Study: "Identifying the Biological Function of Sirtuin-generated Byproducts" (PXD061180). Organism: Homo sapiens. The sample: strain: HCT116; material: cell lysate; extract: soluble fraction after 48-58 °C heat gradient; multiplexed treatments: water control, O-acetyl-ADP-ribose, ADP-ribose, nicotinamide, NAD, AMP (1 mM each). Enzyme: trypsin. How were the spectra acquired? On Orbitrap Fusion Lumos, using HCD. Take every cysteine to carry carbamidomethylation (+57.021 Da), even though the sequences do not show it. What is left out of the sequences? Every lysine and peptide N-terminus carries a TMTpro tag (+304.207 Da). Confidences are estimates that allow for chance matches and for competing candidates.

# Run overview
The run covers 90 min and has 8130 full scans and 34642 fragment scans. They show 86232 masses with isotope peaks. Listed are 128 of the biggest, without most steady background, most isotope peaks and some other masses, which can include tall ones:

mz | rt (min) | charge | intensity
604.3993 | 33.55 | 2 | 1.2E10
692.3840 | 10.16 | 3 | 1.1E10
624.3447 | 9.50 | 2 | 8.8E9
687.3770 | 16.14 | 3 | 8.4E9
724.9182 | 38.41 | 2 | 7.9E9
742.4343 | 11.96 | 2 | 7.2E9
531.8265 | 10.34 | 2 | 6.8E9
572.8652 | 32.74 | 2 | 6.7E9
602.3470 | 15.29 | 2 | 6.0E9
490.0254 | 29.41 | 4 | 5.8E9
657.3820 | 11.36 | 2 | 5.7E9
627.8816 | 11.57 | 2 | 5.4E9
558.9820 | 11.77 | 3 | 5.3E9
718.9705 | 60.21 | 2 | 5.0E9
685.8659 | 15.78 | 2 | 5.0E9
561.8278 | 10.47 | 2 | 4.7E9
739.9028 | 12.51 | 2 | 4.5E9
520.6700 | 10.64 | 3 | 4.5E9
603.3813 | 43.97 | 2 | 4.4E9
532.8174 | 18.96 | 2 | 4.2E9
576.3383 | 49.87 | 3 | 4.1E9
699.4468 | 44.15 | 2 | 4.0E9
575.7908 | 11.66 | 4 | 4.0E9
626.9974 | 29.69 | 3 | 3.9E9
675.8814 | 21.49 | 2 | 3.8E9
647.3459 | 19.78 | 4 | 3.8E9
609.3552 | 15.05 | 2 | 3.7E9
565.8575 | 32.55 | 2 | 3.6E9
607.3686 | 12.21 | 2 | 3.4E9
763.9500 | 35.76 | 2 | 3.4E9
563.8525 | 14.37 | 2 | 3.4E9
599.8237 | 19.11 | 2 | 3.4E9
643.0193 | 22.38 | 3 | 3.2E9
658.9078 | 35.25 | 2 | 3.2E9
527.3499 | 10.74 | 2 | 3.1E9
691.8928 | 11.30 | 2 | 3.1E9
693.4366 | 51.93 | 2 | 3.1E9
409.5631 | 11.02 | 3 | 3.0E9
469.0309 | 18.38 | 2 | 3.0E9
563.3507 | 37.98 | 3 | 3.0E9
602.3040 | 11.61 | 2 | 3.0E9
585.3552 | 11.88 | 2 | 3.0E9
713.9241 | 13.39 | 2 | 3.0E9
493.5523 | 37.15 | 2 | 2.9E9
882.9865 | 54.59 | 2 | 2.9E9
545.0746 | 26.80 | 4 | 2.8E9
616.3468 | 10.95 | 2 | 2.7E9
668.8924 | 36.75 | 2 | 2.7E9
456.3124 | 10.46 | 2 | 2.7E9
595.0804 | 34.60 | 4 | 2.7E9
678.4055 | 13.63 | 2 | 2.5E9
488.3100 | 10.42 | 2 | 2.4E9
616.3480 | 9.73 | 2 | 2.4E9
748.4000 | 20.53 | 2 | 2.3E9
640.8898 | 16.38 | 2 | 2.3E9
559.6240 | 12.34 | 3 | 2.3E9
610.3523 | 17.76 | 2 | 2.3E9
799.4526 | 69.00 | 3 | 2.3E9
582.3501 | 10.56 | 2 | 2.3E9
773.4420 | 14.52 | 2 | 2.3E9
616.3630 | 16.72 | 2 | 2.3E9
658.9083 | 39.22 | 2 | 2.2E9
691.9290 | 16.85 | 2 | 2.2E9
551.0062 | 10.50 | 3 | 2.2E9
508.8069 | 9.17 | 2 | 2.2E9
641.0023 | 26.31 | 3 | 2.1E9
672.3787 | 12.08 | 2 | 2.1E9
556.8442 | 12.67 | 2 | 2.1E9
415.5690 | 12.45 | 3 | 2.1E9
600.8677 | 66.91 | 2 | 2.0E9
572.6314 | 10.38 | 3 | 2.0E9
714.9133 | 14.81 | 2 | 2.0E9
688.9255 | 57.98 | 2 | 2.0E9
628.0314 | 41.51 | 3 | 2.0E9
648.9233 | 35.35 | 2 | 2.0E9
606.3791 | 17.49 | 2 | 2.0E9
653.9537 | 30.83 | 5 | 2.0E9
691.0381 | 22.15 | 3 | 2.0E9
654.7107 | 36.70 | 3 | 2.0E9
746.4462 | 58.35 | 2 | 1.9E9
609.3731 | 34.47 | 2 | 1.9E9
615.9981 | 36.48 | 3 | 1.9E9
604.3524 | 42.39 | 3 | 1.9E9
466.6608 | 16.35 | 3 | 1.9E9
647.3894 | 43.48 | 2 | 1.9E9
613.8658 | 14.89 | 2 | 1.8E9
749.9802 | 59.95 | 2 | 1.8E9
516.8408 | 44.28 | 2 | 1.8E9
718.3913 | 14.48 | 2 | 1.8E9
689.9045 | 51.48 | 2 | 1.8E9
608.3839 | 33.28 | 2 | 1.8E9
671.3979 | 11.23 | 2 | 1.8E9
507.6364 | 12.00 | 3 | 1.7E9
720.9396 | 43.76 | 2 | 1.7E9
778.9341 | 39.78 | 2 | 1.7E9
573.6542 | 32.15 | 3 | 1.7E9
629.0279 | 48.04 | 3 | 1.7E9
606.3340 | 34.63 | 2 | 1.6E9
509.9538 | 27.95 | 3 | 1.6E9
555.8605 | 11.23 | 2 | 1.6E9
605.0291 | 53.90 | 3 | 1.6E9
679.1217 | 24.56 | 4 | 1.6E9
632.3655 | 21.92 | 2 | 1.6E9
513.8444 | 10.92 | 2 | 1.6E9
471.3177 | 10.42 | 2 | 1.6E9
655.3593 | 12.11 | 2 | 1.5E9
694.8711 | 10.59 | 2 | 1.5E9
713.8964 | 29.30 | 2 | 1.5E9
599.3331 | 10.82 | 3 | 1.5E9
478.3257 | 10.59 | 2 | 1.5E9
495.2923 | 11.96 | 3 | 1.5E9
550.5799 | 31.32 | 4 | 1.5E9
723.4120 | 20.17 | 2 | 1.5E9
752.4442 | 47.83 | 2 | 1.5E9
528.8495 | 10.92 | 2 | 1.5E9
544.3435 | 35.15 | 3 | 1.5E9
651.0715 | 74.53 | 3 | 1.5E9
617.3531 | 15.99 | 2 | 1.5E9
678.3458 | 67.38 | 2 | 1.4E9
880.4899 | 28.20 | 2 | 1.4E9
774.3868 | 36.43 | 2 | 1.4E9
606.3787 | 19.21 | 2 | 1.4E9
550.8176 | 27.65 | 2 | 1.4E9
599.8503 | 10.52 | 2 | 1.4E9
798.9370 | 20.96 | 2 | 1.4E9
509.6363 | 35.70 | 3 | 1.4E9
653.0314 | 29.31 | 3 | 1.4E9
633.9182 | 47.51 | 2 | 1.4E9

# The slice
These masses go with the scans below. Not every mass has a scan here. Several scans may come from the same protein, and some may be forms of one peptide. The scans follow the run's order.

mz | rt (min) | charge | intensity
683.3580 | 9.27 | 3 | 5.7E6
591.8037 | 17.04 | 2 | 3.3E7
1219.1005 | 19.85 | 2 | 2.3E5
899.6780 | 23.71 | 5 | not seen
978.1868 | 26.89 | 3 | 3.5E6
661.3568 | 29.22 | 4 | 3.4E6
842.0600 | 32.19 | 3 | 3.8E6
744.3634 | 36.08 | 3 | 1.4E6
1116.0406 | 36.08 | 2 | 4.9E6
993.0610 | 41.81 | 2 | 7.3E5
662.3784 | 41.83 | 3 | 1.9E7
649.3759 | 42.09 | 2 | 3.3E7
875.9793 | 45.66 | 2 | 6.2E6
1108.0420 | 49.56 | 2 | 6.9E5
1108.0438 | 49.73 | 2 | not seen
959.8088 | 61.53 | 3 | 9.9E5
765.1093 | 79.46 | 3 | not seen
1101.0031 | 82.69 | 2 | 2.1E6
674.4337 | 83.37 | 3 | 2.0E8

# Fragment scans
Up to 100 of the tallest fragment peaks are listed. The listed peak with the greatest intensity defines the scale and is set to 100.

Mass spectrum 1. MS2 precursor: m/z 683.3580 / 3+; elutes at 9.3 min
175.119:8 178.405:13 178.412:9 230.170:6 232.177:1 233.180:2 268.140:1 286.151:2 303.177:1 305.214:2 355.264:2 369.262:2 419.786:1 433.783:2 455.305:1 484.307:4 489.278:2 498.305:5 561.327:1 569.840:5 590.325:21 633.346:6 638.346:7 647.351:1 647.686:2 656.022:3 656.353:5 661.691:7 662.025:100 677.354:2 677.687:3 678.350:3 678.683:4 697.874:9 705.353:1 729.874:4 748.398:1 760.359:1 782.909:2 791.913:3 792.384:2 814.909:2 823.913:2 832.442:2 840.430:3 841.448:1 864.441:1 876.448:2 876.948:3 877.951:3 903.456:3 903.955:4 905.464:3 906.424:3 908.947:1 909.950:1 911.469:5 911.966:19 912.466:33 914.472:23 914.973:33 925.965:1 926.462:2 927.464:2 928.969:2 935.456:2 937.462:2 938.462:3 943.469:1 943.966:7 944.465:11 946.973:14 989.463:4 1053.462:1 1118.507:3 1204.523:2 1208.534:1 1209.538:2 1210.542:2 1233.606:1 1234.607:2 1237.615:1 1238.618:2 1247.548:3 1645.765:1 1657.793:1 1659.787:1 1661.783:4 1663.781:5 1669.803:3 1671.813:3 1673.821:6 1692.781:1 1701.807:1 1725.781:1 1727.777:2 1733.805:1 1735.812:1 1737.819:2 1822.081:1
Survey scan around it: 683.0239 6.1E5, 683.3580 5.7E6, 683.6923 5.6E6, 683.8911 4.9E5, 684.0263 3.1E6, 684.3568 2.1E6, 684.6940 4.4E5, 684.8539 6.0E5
ID: KEEM[Oxidation]NSDTSVQR
Reliability: 90%
Other contenders: nothing close
Source protein: tRNA (carboxymethyluridine(34)-5-O)-methyltransferase ALKBH8 (ALKBH8, Q96BT7)
Assigned peaks: precursor-CH4SO+++ at 662.025, y5+ at 590.325, y1+ at 175.119, b3++ at 498.305, b7++ at 729.874, y9-CH4SO+ at 989.463, y11-CH4SO+ at 1247.548, precursor-NH3+++ at 677.687, y10-CH4SO+ at 1118.507, y8+ at 906.424, y2-NH3+ at 286.151, y7+ at 792.384, y4+ at 489.278, b2++ at 433.783, b11-NH3++ at 928.969, b9++ at 823.913, b9-H2O++ at 814.909, b1++ at 369.262, precursor-H2O+++ at 677.354, tag ion at 305.214, y6+ at 705.353, b10-H2O++ at 864.441, y2+ at 303.177, y9+ at 1053.462

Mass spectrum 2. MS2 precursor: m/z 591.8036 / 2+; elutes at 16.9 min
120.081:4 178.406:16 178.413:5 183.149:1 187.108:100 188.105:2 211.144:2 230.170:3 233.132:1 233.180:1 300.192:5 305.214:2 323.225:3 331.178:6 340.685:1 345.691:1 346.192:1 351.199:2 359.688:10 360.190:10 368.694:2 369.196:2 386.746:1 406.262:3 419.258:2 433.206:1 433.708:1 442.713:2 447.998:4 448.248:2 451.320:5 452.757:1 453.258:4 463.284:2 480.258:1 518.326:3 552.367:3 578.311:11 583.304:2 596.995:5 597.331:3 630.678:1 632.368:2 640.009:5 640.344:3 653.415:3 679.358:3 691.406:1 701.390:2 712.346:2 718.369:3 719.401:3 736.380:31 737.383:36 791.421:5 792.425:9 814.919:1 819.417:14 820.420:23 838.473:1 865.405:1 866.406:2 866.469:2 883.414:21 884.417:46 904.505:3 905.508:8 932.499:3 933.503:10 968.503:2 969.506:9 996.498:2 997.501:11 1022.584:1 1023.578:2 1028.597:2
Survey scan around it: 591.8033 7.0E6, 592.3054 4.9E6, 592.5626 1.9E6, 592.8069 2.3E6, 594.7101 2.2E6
ID: TGDTGM[Oxidation]LPA
Reliability: 99%
Other contenders: nothing close
Source protein: LIM and SH3 domain protein 1 (LASP1, Q14847)
Assigned peaks: y2+ at 187.108, b5+ at 736.380, b6+ at 883.414, b6-CH4SO+ at 819.417, b3+ at 578.311, y3+ at 300.192, b1+ at 406.262, b7-CH4SO+ at 932.499, b4+ at 679.358, b5-H2O+ at 718.369, b7+ at 996.498, tag ion at 305.214, a7+ at 968.503, b2+ at 463.284, b6-H2O+ at 865.405

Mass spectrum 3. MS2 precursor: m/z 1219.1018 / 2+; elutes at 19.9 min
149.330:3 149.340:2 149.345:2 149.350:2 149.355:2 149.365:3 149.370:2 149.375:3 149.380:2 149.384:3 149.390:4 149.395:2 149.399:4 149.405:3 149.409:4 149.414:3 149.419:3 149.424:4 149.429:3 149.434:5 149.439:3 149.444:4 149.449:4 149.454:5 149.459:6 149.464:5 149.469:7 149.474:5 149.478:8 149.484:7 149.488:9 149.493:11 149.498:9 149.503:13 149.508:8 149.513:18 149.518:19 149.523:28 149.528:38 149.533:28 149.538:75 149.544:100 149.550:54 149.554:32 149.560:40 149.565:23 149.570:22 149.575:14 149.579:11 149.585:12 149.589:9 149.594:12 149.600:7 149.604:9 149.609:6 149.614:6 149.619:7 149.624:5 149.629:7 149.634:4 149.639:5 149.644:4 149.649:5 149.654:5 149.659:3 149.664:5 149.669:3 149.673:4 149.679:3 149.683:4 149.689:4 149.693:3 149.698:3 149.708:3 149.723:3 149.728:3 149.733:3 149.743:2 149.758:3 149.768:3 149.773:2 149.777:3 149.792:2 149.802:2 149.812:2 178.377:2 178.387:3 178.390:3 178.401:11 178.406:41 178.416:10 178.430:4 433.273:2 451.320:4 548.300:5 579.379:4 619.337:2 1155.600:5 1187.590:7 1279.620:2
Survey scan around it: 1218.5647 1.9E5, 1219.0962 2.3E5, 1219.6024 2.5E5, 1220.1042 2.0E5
ID: QDAFQGQEAAVM[Oxidation]M[Oxidation]DQK
Reliability: 90%
Other contenders: nothing close
Source protein: Nuclear receptor coactivator 3 (NCOA3, Q9Y6Q9)
Assigned peaks: b2+ at 548.300, y1+ at 451.320, y2+ at 579.379, b3+ at 619.337, b9+ at 1279.620, b1+ at 433.273

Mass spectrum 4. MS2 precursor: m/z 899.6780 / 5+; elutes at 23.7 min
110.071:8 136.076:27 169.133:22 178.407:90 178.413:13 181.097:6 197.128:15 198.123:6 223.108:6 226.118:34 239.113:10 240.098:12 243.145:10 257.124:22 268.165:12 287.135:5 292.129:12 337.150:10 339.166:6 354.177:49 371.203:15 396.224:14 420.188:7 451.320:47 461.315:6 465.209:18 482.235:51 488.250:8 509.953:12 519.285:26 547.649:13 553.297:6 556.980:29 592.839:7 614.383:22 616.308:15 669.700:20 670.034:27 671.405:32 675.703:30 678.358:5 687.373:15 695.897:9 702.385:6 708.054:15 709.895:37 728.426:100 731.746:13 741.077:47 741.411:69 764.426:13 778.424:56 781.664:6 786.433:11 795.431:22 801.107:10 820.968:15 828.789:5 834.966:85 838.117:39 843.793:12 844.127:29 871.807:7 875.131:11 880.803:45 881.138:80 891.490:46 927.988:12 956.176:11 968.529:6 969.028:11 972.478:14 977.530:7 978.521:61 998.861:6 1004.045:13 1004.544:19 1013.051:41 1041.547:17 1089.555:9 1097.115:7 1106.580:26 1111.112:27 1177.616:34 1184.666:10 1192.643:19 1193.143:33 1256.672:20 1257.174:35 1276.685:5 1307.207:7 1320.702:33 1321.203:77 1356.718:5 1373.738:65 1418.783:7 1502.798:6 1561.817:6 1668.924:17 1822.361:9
ID: RPLEQQQPHHIPTSAPVYQQPQQQPVAQSYGGYK
Reliability: 99%
Other contenders: nothing close
Source protein: LIM and SH3 domain protein 1 (LASP1, Q14847)
Assigned peaks: y4+ at 728.426, b11++ at 834.966, b20+++ M+1 at 881.138, b20++ M+1 at 1321.203, b17+++ M+1 at 741.411, y10+ at 1373.738, y6+ at 978.521, b10++ at 778.424, int. QQQP at 482.235, int. QQP at 354.177, y1+ at 451.320, b17+++ at 741.077, y5+ at 891.490, b20+++ at 880.803, b15++ at 1013.051, b19+++ at 838.117, b9++ at 709.895, b19++ M+1 at 1257.174, int. QP at 226.118, y8+ at 1177.616, b20++ at 1320.702, b18++ M+1 at 1193.143, y3+ at 671.405, b15+++ at 675.703, b11+++ at 556.980, b17++ at 1111.112, immonium Y at 136.076, y7+ at 1106.580, b10+++ at 519.285, b18+++ at 795.431, int. PV-CO at 169.133, y2+ at 614.383, int. QQ at 257.124, b19++ at 1256.672, b18++ at 1192.643, b15-NH3++ at 1004.544, b11+ at 1668.924, y10++ at 687.373, int. PVYQQ at 616.308, b16+++ at 708.054, int. PV at 197.128, int. QPVA at 396.224, b15-H2O++ at 1004.045, int. YQ at 292.129, int. APV at 268.165, y14++ at 927.988, b14-NH3++ at 969.028, b7+ at 1184.666, y7-NH3+ at 1089.555, immonium H at 110.071, int. PVYQ at 488.250, b7++ at 592.839, b9+ at 1418.783, int. YQQ at 420.188, b14++ at 977.530, int. QP-CO at 198.123, b1+ at 461.315, b14-H2O++ at 968.529, int. PTSAPV at 553.297, y10-NH3+ at 1356.718, int. PQQQPV at 678.358, y9+ at 1276.685, int. AQS at 287.135

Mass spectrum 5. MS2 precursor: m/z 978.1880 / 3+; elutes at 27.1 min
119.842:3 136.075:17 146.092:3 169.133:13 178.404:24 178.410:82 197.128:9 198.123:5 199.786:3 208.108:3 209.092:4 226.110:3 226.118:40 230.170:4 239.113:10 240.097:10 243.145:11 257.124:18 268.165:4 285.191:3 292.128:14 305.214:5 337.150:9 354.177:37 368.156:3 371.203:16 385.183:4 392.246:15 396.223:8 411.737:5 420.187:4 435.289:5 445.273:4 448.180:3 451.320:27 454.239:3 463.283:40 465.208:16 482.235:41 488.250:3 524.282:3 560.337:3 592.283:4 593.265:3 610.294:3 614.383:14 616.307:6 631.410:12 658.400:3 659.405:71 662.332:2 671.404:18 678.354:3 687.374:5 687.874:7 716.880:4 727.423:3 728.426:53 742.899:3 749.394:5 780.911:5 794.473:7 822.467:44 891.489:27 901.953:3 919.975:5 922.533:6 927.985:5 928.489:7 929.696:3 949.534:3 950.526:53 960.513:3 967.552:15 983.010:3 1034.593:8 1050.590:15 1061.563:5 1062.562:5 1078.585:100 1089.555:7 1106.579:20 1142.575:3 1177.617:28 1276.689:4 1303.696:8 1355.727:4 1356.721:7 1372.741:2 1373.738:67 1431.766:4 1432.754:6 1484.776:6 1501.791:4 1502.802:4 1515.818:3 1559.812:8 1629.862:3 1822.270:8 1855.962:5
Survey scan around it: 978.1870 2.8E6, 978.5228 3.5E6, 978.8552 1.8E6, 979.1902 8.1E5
Relative to scan 4, this peptide measures about 1561.81 Da lighter. Shared peaks include that scan's y4+, y5+, y7+, y8+, y9+, y10+, y10++ and y14++.
ID: SAPVYQQPQQQPVAQSYGGYK
Reliability: 99%
Other contenders: nothing close
Source protein: LIM and SH3 domain protein 1 (LASP1, Q14847)
Assigned peaks: b7+ at 1078.585, b4+ at 659.405, y10+ at 1373.738, b6+ at 950.526, y4+ at 728.426, b5+ at 822.467, int. QQPQ at 482.235, b2+ at 463.283, int. QP at 226.118, int. QQP at 354.177, y8+ at 1177.617, y5+ at 891.489, y1+ at 451.320, y7+ at 1106.579, int. QQ at 257.124, y3+ at 671.404, immonium Y at 136.075, a7+ at 1050.590, b1+ at 392.246, y2+ at 614.383, int. YQ at 292.128, int. PV-CO at 169.133, a4+ at 631.410, int. PV at 197.128, b9+ at 1303.696, int. QPVA at 396.223, b11+ at 1559.812, y7-NH3+ at 1089.555, a5+ at 794.473, y14++ M+1 at 928.489, y10-NH3+ at 1356.721, y10++ M+1 at 687.874, a6+ at 922.533, y11-NH3+ at 1484.776, int. PVYQQ at 616.307, a2+ at 435.289, int. QP-CO at 198.123, y14++ at 927.985, tag ion at 305.214, b7-NH3+ M+1 at 1062.562, b7-NH3+ at 1061.563, y10++ at 687.374, b2-H2O+ at 445.273, y10-H2O+ at 1355.727, int. APV at 268.165, int. YQQ at 420.187, int. QQQ at 385.183, y11+ M+1 at 1502.802, y9+ at 1276.689, y11+ at 1501.791, b10+ at 1431.766, b3+ at 560.337, int. PQQQPV at 678.354, y15-H2O++ at 983.010, int. PVYQ at 488.250, y12+ at 1629.862, y6-H2O+ at 960.513

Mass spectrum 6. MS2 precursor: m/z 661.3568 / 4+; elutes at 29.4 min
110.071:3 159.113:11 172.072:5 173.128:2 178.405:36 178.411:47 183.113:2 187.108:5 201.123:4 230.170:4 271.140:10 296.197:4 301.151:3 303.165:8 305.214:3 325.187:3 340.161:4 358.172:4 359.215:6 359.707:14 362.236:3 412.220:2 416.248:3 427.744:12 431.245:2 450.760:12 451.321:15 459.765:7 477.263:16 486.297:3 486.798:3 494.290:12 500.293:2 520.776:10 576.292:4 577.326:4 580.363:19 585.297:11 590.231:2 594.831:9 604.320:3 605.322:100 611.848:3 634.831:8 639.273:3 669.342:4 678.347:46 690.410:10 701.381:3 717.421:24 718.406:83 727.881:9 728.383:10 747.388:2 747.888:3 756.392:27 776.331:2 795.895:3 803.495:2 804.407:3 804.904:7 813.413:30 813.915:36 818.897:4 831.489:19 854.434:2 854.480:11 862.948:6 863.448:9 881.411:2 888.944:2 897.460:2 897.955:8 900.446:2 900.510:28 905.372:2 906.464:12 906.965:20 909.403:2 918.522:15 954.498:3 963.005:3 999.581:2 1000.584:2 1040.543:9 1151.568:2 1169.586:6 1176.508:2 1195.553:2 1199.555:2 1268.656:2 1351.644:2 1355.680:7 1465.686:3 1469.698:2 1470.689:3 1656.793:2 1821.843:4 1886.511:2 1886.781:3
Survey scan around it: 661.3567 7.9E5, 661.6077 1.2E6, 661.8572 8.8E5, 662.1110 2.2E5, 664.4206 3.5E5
ID: GDQLLSVNGVSVEGEHHEK
Reliability: 99%
Other contenders: nothing close
Source protein: Protein lin-7 homolog A (LIN7A, O14910) (or a close relative)
Assigned peaks: b3+ at 605.322, b4+ at 718.406, y9++ at 678.347, y12++ M+1 at 813.915, y12++ at 813.413, b6-H2O+ at 900.510, y11++ at 756.392, y3+ at 717.421, y14++ M+1 at 906.965, y2+ at 580.363, b5+ at 831.489, b2+ at 477.263, y1+ at 451.321, b6+ at 918.522, y14++ at 906.464, y4++ at 427.744, y4+ at 854.480, int. SV-CO at 159.113, y7++ at 585.297, int. VNG at 271.140, y10++ M+1 at 728.383, a4+ at 690.410, y6++ at 520.776, y13++ M+1 at 863.448, y6+ at 1040.543, y10++ at 727.881, y8++ at 634.831, y14-NH3++ at 897.955, y9+ at 1355.680, y12-NH3++ at 804.904, y13++ at 862.948, y3++ at 359.215, y7+ at 1169.586, int. NG at 172.072, int. SV at 187.108, y9-H2O++ at 669.342, a3+ at 577.326, int. SVNG at 358.172, y7-H2O++ at 576.292, int. LS at 201.123, int. SVN at 301.151, y12-H2O++ at 804.407, immonium H at 110.071, y15++ at 963.005, tag ion at 305.214, b4-NH3+ at 701.381, y11-H2O++ M+1 at 747.888, b1+ at 362.236, b16-H2O++ at 954.498, y13-NH3++ at 854.434, b7-H2O+ M+1 at 1000.584, y11-H2O++ at 747.388, y7-H2O+ at 1151.568, y14-H2O++ at 897.460, int. LS-H2O at 183.113, b7-H2O+ at 999.581, a5+ at 803.495, int. LS-CO at 173.128, y8+ at 1268.656

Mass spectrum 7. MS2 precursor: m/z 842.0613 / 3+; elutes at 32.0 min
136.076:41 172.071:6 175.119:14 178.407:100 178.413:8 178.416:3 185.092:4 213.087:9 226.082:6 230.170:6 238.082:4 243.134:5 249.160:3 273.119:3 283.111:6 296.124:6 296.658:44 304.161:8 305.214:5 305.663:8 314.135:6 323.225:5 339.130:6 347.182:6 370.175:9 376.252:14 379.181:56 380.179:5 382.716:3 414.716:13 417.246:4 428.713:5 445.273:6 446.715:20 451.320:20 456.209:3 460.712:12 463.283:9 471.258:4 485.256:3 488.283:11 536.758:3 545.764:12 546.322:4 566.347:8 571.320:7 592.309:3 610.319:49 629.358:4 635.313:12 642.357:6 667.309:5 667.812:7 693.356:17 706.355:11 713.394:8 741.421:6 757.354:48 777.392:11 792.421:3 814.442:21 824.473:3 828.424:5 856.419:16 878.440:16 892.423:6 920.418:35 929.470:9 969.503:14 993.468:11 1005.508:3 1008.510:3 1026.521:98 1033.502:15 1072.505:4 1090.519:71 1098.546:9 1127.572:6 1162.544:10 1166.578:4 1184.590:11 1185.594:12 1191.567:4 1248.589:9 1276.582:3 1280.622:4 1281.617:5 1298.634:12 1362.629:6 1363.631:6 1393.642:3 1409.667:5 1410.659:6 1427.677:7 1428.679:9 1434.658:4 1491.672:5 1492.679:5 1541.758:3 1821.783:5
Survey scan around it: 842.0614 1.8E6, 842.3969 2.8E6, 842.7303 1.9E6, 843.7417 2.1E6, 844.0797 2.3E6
ID: ASMM[Dioxidation]YLENGTPDTAAM[Oxidation]ALER
Reliability: 60%
Other contenders: ASM[Dioxidation]MYLENGTPDTAAM[Oxidation]ALER (30%)
Too few site-determining ions to place the modification firmly.
Source protein: Gamma-soluble NSF attachment protein (NAPG, Q99747)
Assigned peaks (first sequence): y10-CH4SO+ at 1026.521, y10+ at 1090.519, b4+ at 757.354, immonium Y at 136.076, b5+ at 920.418, y8-CH4SO+ at 814.442, y8+ at 878.440, b6+ at 1033.502, b1+ at 376.252, y1+ at 175.119, y5+ at 635.313, y13-CH4SO+ at 1298.634, y10++ at 545.764, y12-CH4SO+ M+1 at 1185.594, y6+ at 706.355, y4+ at 488.283, y12-CH4SO+ at 1184.590, y9+ at 993.468, y7+ at 777.392, b7+ at 1162.544, y14-CH4SO+ M+1 at 1428.679, y9-CH4SO+ at 929.470, b2+ at 463.283, y12+ at 1248.589, y7-CH4SO+ at 713.394, y2+ at 304.161, y14-CH4SO+ at 1427.677, y5-CH4SO+ at 571.320, a5+ at 892.423, int. TPD at 314.135, y6-CH4SO+ at 642.357, int. TPD-H2O at 296.124, y13+ M+1 at 1363.631, y11-CH4SO+ at 1127.572, y13+ at 1362.629, b2-H2O+ at 445.273, y14+ M+1 at 1492.679, tag ion at 305.214, y14+ at 1491.672, y4-NH3+ at 471.258, y11+ at 1191.567, y3+ at 417.246, y10-H2O+ at 1072.505, b10+ at 1434.658, int. PDTAA at 456.209, int. NGT at 273.119, y10-H2O++ at 536.758, b8+ at 1276.582, a6+ at 1005.508

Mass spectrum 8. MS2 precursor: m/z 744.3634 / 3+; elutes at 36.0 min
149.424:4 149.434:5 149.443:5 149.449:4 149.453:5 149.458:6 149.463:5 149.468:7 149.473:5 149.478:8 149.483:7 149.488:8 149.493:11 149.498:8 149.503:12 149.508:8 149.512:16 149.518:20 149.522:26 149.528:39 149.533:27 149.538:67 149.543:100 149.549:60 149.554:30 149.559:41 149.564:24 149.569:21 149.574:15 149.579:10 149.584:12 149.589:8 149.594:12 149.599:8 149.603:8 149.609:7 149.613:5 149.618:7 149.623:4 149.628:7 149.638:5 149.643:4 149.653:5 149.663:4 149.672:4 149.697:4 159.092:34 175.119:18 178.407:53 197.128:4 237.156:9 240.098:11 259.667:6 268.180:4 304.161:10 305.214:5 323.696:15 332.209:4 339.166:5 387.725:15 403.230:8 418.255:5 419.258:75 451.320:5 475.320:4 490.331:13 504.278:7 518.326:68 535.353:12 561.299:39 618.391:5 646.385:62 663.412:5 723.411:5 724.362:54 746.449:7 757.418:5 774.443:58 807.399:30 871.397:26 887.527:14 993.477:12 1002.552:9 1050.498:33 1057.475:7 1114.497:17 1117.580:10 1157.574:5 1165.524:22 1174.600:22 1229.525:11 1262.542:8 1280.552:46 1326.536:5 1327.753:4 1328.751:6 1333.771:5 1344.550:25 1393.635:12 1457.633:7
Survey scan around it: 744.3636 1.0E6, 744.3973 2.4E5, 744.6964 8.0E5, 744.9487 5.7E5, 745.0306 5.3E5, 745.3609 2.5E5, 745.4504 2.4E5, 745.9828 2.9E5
ID: NVQQIDDGWM[Oxidation]YGTVER
Reliability: 99%
Other contenders: nothing close
Source protein: LIM and SH3 domain protein 1 (LASP1, Q14847)
Assigned peaks: b1+ at 419.258, b2+ at 518.326, b3+ at 646.385, b4+ at 774.443, y6+ at 724.362, y11-CH4SO+ at 1280.552, y5+ at 561.299, immonium W at 159.092, y9-CH4SO+ at 1050.498, y7-CH4SO+ at 807.399, y7+ at 871.397, y11+ at 1344.550, b8+ at 1174.600, y10-CH4SO+ at 1165.524, y1+ at 175.119, y9+ at 1114.497, b5+ at 887.527, a2+ at 490.331, y12-CH4SO+ at 1393.635, y8-CH4SO+ at 993.477, y10+ at 1229.525, b7+ at 1117.580, y2+ at 304.161, b6+ at 1002.552, y3+ at 403.230, a4+ at 746.449, y8+ at 1057.475, y4+ at 504.278, y12+ at 1457.633, b8-NH3+ at 1157.574, y11-H2O+ at 1326.536, b4-NH3+ at 757.418, a3+ at 618.391, tag ion at 305.214

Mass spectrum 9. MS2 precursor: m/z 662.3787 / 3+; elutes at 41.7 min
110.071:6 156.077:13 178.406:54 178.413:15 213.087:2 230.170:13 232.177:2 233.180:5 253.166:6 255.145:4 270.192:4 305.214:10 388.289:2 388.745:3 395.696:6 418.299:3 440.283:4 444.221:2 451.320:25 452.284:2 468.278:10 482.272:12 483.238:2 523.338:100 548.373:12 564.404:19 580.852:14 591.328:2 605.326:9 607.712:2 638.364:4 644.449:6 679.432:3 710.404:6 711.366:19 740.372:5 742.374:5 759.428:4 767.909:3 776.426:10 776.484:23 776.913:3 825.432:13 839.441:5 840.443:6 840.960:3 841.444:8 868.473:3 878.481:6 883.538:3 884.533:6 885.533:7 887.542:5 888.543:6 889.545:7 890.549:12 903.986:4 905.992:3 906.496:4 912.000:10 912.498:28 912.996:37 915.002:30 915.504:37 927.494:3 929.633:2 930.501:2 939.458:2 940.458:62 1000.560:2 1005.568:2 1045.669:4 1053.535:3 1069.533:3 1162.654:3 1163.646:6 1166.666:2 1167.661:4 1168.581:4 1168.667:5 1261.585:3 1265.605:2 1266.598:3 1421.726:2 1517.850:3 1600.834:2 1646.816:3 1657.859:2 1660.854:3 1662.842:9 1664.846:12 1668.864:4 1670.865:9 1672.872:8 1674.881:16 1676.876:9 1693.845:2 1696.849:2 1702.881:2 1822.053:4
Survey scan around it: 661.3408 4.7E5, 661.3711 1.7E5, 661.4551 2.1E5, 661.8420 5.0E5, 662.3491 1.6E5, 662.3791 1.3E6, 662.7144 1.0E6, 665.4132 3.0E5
ID: YLEDDIRPDIK
Reliability: 99%
Other contenders: nothing close
Source protein: Stearoyl-CoA desaturase (SCD, O00767)
Assigned peaks: y6++ at 523.338, b5+ at 940.458, y1+ at 451.320, y4+ at 776.484, y2+ at 564.404, b9++ at 711.366, y7++ at 580.852, b4+ at 825.432, int. DIRP at 482.272, tag ion at 305.214, b1+ at 468.278, b7++ at 605.326, b3+ at 710.404, y6+ at 1045.669, a1+ at 440.283, y10++ at 759.428, y8++ at 638.364, y4++ at 388.745, b6+ at 1053.535, b10++ at 767.909, y3+ at 679.432, y10+ at 1517.850, b9+ at 1421.726

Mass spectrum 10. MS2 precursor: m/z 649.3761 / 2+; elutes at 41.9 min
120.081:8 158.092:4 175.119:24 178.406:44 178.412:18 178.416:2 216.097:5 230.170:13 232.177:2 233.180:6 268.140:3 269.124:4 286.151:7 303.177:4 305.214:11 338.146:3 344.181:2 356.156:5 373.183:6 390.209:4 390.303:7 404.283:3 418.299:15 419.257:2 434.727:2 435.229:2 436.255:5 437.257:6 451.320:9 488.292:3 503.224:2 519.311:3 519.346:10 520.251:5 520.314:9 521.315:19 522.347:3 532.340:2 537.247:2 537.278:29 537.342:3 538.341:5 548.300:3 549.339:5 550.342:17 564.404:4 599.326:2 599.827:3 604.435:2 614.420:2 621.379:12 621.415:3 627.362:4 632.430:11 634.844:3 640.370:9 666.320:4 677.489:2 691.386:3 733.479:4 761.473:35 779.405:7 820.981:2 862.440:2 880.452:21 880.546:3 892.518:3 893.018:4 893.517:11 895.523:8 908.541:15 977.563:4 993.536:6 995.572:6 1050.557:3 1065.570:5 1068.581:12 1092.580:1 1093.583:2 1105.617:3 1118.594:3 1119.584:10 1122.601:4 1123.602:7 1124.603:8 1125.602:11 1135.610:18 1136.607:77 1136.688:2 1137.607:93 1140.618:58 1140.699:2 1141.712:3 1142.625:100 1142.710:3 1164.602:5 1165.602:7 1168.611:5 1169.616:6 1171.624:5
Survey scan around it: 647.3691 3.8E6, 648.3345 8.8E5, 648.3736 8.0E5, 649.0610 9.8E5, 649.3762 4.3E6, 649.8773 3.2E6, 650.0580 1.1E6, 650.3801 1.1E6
ID: LTLEFSQR
Reliability: 70%
Other contenders: nothing close
Assigned peaks: b4+ at 761.473, y4+ at 537.278, y1+ at 175.119, y7+ at 880.452, b1+ at 418.299, b5+ at 908.541, b3+ at 632.430, tag ion at 305.214, b2+ at 519.346, precursor-H2O++ at 640.370, immonium F at 120.081, a1+ at 390.303, y6+ at 779.405, y2-NH3+ at 286.151, y3-NH3+ at 373.183, b6+ at 995.572, y4-NH3+ at 520.251, y5+ at 666.320, y3+ at 390.209, y2+ at 303.177, b6-H2O+ at 977.563, y1-NH3+ at 158.092, a4+ at 733.479, a5+ at 880.546, b7-H2O+ at 1105.617, int. TLE at 344.181, b3-H2O+ at 614.420, y7-H2O+ at 862.440, a3+ at 604.435

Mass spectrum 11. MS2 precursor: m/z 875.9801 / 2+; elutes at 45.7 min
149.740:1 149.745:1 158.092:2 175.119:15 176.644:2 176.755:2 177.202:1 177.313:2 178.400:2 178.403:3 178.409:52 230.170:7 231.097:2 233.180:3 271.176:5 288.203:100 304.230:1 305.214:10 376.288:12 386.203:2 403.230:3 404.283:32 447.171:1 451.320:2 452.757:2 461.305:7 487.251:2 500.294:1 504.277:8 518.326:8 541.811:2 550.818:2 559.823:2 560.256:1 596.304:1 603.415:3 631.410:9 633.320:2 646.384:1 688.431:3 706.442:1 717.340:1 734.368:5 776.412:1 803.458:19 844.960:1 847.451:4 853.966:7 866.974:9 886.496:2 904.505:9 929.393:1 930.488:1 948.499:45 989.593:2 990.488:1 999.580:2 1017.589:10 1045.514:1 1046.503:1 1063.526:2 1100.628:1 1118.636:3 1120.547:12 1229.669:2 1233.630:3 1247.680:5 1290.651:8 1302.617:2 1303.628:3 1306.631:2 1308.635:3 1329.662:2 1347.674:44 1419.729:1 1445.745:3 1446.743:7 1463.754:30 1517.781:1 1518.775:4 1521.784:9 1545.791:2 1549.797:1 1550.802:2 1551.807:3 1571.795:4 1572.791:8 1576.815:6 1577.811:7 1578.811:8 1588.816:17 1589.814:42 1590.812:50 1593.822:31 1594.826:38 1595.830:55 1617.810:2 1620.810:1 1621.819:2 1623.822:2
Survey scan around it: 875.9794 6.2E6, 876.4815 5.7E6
ID: VGGLGDTITETDLR
Reliability: 99%
Other contenders: nothing close
Source protein: Pre-mRNA-splicing factor RBM22 (RBM22, Q9NW64)
Assigned peaks: y2+ at 288.203, y8+ at 948.499, y13+ at 1347.674, b1+ at 404.283, b12+ at 1463.754, b6+ at 803.458, y1+ at 175.119, a1+ at 376.288, y10+ at 1120.547, b8+ at 1017.589, tag ion at 305.214, b4+ at 631.410, precursor-H2O++ at 866.974, b7+ at 904.505, y4+ at 504.277, b3+ at 518.326, y12+ at 1290.651, b2+ at 461.305, y2-NH3+ at 271.176, y6+ at 734.368, b10+ at 1247.680, y7+ at 847.451, a4+ at 603.415, y11+ at 1233.630, b9+ at 1118.636, b5+ at 688.431, b12-H2O+ at 1445.745, y3+ at 403.230, y3-NH3+ at 386.203, y9+ at 1063.526, y5+ at 633.320, b7-H2O+ at 886.496, y1-NH3+ at 158.092, b8-H2O+ at 999.580, y4-NH3+ at 487.251, y13-H2O+ at 1329.662, a8+ at 989.593, int. TE at 231.097, b10-H2O+ at 1229.669, int. TETD at 447.171, y9-H2O+ at 1045.514, y8-H2O+ at 930.488, y6-NH3+ at 717.340, b9-H2O+ at 1100.628, y9-NH3+ at 1046.503

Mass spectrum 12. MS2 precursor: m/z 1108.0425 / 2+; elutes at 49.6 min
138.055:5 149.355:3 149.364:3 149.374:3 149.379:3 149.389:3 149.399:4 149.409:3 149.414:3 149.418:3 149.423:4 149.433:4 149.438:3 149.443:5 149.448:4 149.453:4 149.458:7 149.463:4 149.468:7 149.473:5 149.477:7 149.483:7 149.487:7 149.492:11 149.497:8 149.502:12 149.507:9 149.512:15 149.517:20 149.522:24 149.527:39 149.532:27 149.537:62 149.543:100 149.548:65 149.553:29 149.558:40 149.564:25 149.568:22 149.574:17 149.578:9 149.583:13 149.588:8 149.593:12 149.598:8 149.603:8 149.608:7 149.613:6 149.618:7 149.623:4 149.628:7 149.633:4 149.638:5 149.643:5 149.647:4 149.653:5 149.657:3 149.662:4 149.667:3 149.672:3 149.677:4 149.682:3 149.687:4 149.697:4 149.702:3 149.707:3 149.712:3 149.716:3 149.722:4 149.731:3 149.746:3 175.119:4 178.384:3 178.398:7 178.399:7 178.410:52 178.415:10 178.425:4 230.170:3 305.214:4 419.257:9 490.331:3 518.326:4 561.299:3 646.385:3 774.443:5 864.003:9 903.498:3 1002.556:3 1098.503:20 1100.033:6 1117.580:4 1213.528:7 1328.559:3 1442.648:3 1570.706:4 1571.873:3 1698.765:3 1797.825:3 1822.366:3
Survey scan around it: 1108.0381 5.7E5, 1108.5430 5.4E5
Compared with scan 8, the neutral mass is about 16.00 Da lighter. The peaks in common include scan 8's b1+, b2+, b3+, b4+, b6+, b7+, y1+ and y5+. Shifted by that mass: that scan's y9+ to 1098.503, y10+ to 1213.528, y11+ to 1328.559.
ID: NVQQIDDGWMYGTVER
Reliability: 85%
Other contenders: nothing close
Source protein: LIM and SH3 domain protein 1 (LASP1, Q14847)
Assigned peaks: y9+ at 1098.503, b1+ at 419.257, y10+ at 1213.528, b4+ at 774.443, b7+ at 1117.580, tag ion at 305.214, b2+ at 518.326, y1+ at 175.119, y11+ at 1328.559, b3+ at 646.385, y5+ at 561.299, b6+ at 1002.556, a2+ at 490.331

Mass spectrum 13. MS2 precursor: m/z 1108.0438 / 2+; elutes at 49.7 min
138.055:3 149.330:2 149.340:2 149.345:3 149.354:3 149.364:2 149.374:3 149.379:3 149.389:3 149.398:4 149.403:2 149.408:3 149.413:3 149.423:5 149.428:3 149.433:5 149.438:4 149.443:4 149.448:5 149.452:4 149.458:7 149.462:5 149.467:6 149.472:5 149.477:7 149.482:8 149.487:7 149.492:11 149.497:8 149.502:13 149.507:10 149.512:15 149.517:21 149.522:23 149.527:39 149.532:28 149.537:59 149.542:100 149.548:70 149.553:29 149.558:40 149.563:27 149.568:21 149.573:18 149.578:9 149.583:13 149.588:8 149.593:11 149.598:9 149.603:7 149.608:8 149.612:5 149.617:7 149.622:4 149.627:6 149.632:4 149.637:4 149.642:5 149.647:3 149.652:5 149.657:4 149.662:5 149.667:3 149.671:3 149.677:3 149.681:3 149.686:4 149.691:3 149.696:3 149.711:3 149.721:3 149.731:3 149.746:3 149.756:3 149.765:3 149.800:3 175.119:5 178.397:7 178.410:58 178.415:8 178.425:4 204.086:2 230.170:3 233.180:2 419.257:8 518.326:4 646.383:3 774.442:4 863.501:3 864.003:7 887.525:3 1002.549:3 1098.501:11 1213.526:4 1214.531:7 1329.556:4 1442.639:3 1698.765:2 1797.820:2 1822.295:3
Same precursor as scan 12 and at about the same time. The peaks in common include scan 12's b1+, b2+, b3+, b4+, b6+, y1+, y9+ and y10+.
ID: NVQQIDDGWMYGTVER
Reliability: 65%
Other contenders: nothing close
Source protein: LIM and SH3 domain protein 1 (LASP1, Q14847), if the peptide is right
Assigned peaks: y9+ at 1098.501, b1+ at 419.257, y1+ at 175.119, y10+ at 1213.526, b4+ at 774.442, b2+ at 518.326, b3+ at 646.383, b5+ at 887.525, b6+ at 1002.549

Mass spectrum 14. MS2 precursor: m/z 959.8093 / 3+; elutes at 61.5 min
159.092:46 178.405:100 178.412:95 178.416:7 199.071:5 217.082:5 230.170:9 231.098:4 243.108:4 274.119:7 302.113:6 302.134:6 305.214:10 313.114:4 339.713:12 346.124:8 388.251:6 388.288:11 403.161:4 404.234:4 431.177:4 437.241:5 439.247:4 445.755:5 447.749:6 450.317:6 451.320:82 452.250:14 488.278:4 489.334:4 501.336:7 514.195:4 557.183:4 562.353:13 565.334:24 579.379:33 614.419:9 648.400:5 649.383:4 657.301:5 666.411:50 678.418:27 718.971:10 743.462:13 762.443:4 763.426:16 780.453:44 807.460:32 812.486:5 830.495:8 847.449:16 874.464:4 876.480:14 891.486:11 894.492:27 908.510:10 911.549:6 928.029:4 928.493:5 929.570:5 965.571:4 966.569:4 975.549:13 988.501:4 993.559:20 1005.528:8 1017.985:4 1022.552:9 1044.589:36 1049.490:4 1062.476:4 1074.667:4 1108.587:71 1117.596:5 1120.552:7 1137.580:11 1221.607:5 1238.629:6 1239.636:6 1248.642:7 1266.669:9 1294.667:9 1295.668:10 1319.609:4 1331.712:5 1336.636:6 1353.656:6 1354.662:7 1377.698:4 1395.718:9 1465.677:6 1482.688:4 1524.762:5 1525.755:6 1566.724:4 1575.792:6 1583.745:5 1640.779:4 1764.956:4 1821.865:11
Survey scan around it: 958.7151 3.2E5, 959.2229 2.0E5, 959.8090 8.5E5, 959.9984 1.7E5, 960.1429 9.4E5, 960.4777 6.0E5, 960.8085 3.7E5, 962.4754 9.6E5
ID: M[Oxidation]LLESVDWTEDTDNQNSQK
Reliability: 99%
Other contenders: nothing close
Source protein: tRNA (carboxymethyluridine(34)-5-O)-methyltransferase ALKBH8 (ALKBH8, Q96BT7)
Assigned peaks: y1+ at 451.320, b7+ at 1108.587, y3+ at 666.411, immonium W at 159.092, y4+ at 780.453, b7-CH4SO+ at 1044.589, y2+ at 579.379, b4+ at 807.460, b5+ at 894.492, b3+ at 678.418, b2+ at 565.334, b6+ at 993.559, y4-NH3+ at 763.426, b1+ at 452.250, b5-H2O+ at 876.480, b4-CH4SO+ at 743.462, b6-H2O+ at 975.549, y2-NH3+ at 562.353, y7+ at 1137.580, y5-NH3+ at 891.486, b8+ M+1 at 1295.668, tag ion at 305.214, y5+ at 908.510, b3-CH4SO+ at 614.419, b8+ at 1294.667, a8+ at 1266.669, b9+ at 1395.718, y6+ at 1022.552, b5-CH4SO+ at 830.495, int. TED at 346.124, y6-NH3+ at 1005.528, b2-CH4SO+ at 501.336, int. DW-CO at 274.119, y7-NH3+ at 1120.552, y9+ M+1 at 1354.662, y10-NH3+ at 1465.677, int. SVD at 302.134, y9-NH3+ at 1336.636, y8+ M+1 at 1239.636, int. DW at 302.113, y8+ at 1238.629, b11-CH4SO+ at 1575.792, y9+ at 1353.656, b10+ M+1 at 1525.755, int. ES-H2O at 199.071, b9-CH4SO+ at 1331.712, y5-H2O++ at 445.755, int. ES at 217.082, b10+ at 1524.762, y8-NH3+ at 1221.607, y3-H2O+ at 648.400, y11+ at 1583.745, y10+ at 1482.688, y11-NH3+ at 1566.724, int. TE at 231.098, int. NQ at 243.108, y4-H2O+ at 762.443, a6+ M+1 at 966.569, int. DWT at 403.161, int. ESVD at 431.177, y3-NH3+ at 649.383, a6+ at 965.571, b9-H2O+ at 1377.698

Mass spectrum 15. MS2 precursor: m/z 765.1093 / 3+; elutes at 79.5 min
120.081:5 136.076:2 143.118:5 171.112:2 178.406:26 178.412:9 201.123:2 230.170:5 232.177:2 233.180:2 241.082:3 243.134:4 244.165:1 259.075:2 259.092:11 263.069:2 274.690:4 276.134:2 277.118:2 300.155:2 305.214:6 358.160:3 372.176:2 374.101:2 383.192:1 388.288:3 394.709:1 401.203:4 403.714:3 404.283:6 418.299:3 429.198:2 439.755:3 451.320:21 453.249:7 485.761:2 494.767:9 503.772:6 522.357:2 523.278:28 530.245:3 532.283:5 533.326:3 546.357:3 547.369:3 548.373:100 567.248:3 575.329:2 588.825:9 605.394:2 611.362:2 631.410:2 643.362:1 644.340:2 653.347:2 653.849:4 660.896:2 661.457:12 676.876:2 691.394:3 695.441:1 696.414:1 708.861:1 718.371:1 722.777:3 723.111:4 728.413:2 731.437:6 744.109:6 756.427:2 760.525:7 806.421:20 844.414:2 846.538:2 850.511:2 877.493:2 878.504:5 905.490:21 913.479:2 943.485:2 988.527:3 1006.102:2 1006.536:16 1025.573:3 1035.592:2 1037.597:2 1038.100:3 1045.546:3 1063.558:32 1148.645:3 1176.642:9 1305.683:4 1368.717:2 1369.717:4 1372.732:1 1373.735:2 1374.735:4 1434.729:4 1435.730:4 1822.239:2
ID: VEGTDVTGIEEVVIPK
Reliability: 99%
Other contenders: nothing close
Source protein: Small ribosomal subunit protein mS39 (PTCD3, Q96EY7)
Assigned peaks: y2+ at 548.373, b8+ at 1063.558, b6+ at 905.490, y1+ at 451.320, b5+ at 806.421, b7+ at 1006.536, y3+ at 661.457, int. EE at 259.092, b9+ at 1176.642, y4+ at 760.525, b1+ at 404.283, tag ion at 305.214, int. GI-CO at 143.118, b11+ M+1 at 1435.730, int. TGIE at 401.203, b11+ at 1434.729, b10+ at 1305.683, int. IE at 243.134, y2++ at 274.690, int. EE-H2O at 241.082, b2+ at 533.326, b4+ at 691.394, b7-H2O+ at 988.527, b8-H2O+ at 1045.546, int. EEV at 358.160, a9+ at 1148.645, int. GIE at 300.155, int. GIEE at 429.198, int. GI at 171.112, int. VT at 201.123, a6+ at 877.493, int. IEE at 372.176

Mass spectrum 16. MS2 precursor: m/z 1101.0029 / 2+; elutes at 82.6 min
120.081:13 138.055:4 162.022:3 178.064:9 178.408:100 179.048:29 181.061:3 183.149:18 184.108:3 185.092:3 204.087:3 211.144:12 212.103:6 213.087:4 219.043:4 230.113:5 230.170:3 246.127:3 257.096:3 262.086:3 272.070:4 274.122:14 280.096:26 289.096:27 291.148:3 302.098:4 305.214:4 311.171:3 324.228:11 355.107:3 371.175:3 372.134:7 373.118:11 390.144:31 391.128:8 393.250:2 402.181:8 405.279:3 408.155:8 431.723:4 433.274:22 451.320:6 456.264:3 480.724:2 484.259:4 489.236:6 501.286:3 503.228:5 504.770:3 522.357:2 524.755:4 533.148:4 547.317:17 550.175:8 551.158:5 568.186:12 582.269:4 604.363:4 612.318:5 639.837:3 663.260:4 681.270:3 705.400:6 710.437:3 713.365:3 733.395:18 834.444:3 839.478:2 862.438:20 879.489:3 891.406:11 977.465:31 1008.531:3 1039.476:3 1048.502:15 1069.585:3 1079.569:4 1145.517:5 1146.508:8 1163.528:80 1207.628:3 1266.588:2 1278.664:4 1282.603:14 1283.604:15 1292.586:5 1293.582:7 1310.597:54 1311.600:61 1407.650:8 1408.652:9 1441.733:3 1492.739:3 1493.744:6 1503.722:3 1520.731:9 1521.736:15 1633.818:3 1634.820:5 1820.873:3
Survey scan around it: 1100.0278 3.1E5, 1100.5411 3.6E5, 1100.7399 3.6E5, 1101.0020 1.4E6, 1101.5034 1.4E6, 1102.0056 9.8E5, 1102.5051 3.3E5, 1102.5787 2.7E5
ID: QNWEDADFPILCQTC
Reliability: 99%
Other contenders: nothing close
Source protein: Pre-mRNA-splicing factor RBM22 (RBM22, Q9NW64)
Assigned peaks: b7+ at 1163.528, b8+ M+1 at 1311.600, b8+ at 1310.597, b5+ at 977.465, y3-H2O+ at 390.144, y1+ at 179.048, int. CQ at 289.096, y2+ at 280.096, b1+ at 433.274, b4+ at 862.438, int. PI-CO at 183.149, b3+ at 733.395, b2+ at 547.317, b10+ M+1 at 1521.736, a8+ M+1 at 1283.604, b6+ at 1048.502, int. LC at 274.122, a8+ at 1282.603, immonium F at 120.081, int. PI at 211.144, y4+ at 568.186, y7+ at 891.406, int. PIL at 324.228, b10+ at 1520.731, b9+ M+1 at 1408.652, y4-H2O+ at 550.175, b7-NH3+ at 1146.508, b9+ at 1407.650, y3+ at 408.155, int. LCQ at 402.181, y3-NH3+ at 391.128, b8-NH3+ at 1293.582, a3+ at 705.400, int. QT-H2O at 212.103, y4-NH3+ at 551.158, int. PILCQ at 612.318, int. QT at 230.113, int. LCQT at 503.228, b7-H2O+ at 1145.517, b8-H2O+ at 1292.586, int. PILC at 484.259, tag ion at 305.214, y5-H2O+ at 663.260, int. DAD at 302.098, y2-H2O+ at 262.086, a10+ at 1492.739, a1+ at 405.279, y5+ at 681.270, int. PILCQT at 713.365, a4+ at 834.444, int. LC-CO at 246.127, b11+ at 1633.818

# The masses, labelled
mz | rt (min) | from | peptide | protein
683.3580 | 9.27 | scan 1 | KEEM[Oxidation]NSDTSVQR | ALKBH8
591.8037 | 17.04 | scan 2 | TGDTGM[Oxidation]LPA | LASP1
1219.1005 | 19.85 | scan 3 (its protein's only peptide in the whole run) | QDAFQGQEAAVM[Oxidation]M[Oxidation]DQK | NCOA3 (rests on one peptide)
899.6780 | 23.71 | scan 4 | RPLEQQQPHHIPTSAPVYQQPQQQPVAQSYGGYK | LASP1
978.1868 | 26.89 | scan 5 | SAPVYQQPQQQPVAQSYGGYK | LASP1
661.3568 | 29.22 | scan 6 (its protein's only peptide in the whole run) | GDQLLSVNGVSVEGEHHEK | LIN7A (or a close relative) (rests on one peptide)
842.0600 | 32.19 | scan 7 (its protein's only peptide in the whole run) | ASMM[Dioxidation]YLENGTPDTAAM[Oxidation]ALER (site uncertain) | NAPG (rests on one peptide)
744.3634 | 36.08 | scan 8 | NVQQIDDGWM[Oxidation]YGTVER | LASP1
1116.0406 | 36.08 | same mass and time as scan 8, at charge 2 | NVQQIDDGWM[Oxidation]YGTVER | LASP1
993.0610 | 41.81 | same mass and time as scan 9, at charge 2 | YLEDDIRPDIK | SCD
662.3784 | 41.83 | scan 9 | YLEDDIRPDIK | SCD
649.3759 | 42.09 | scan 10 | LTLEFSQR (uncertain) | -
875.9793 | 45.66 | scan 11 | VGGLGDTITETDLR | RBM22
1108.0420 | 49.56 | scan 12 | NVQQIDDGWMYGTVER | LASP1
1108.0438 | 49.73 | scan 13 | NVQQIDDGWMYGTVER (uncertain) | LASP1, if the peptide is right
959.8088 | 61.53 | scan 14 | M[Oxidation]LLESVDWTEDTDNQNSQK | ALKBH8
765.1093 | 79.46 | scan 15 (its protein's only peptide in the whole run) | VEGTDVTGIEEVVIPK | PTCD3 (rests on one peptide)
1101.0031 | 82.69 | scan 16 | QNWEDADFPILCQTC | RBM22
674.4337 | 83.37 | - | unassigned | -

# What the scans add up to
- Scans 1 and 14: 2 peptides of tRNA (carboxymethyluridine(34)-5-O)-methyltransferase ALKBH8 (ALKBH8, Q96BT7). These scans cover residues 151-169 and 528-539 of its 664 residues.
- Scans 2, 4, 5, 8 and 12: 4 peptides of LIM and SH3 domain protein 1 (LASP1, Q14847). These scans cover residues 154-187 and 231-255 of its 261 residues. Scan 13 may belong here too.
- Scans 11 and 16: 2 peptides of Pre-mRNA-splicing factor RBM22 (RBM22, Q9NW64). These scans cover residues 13-27 and 236-249 of its 420 residues.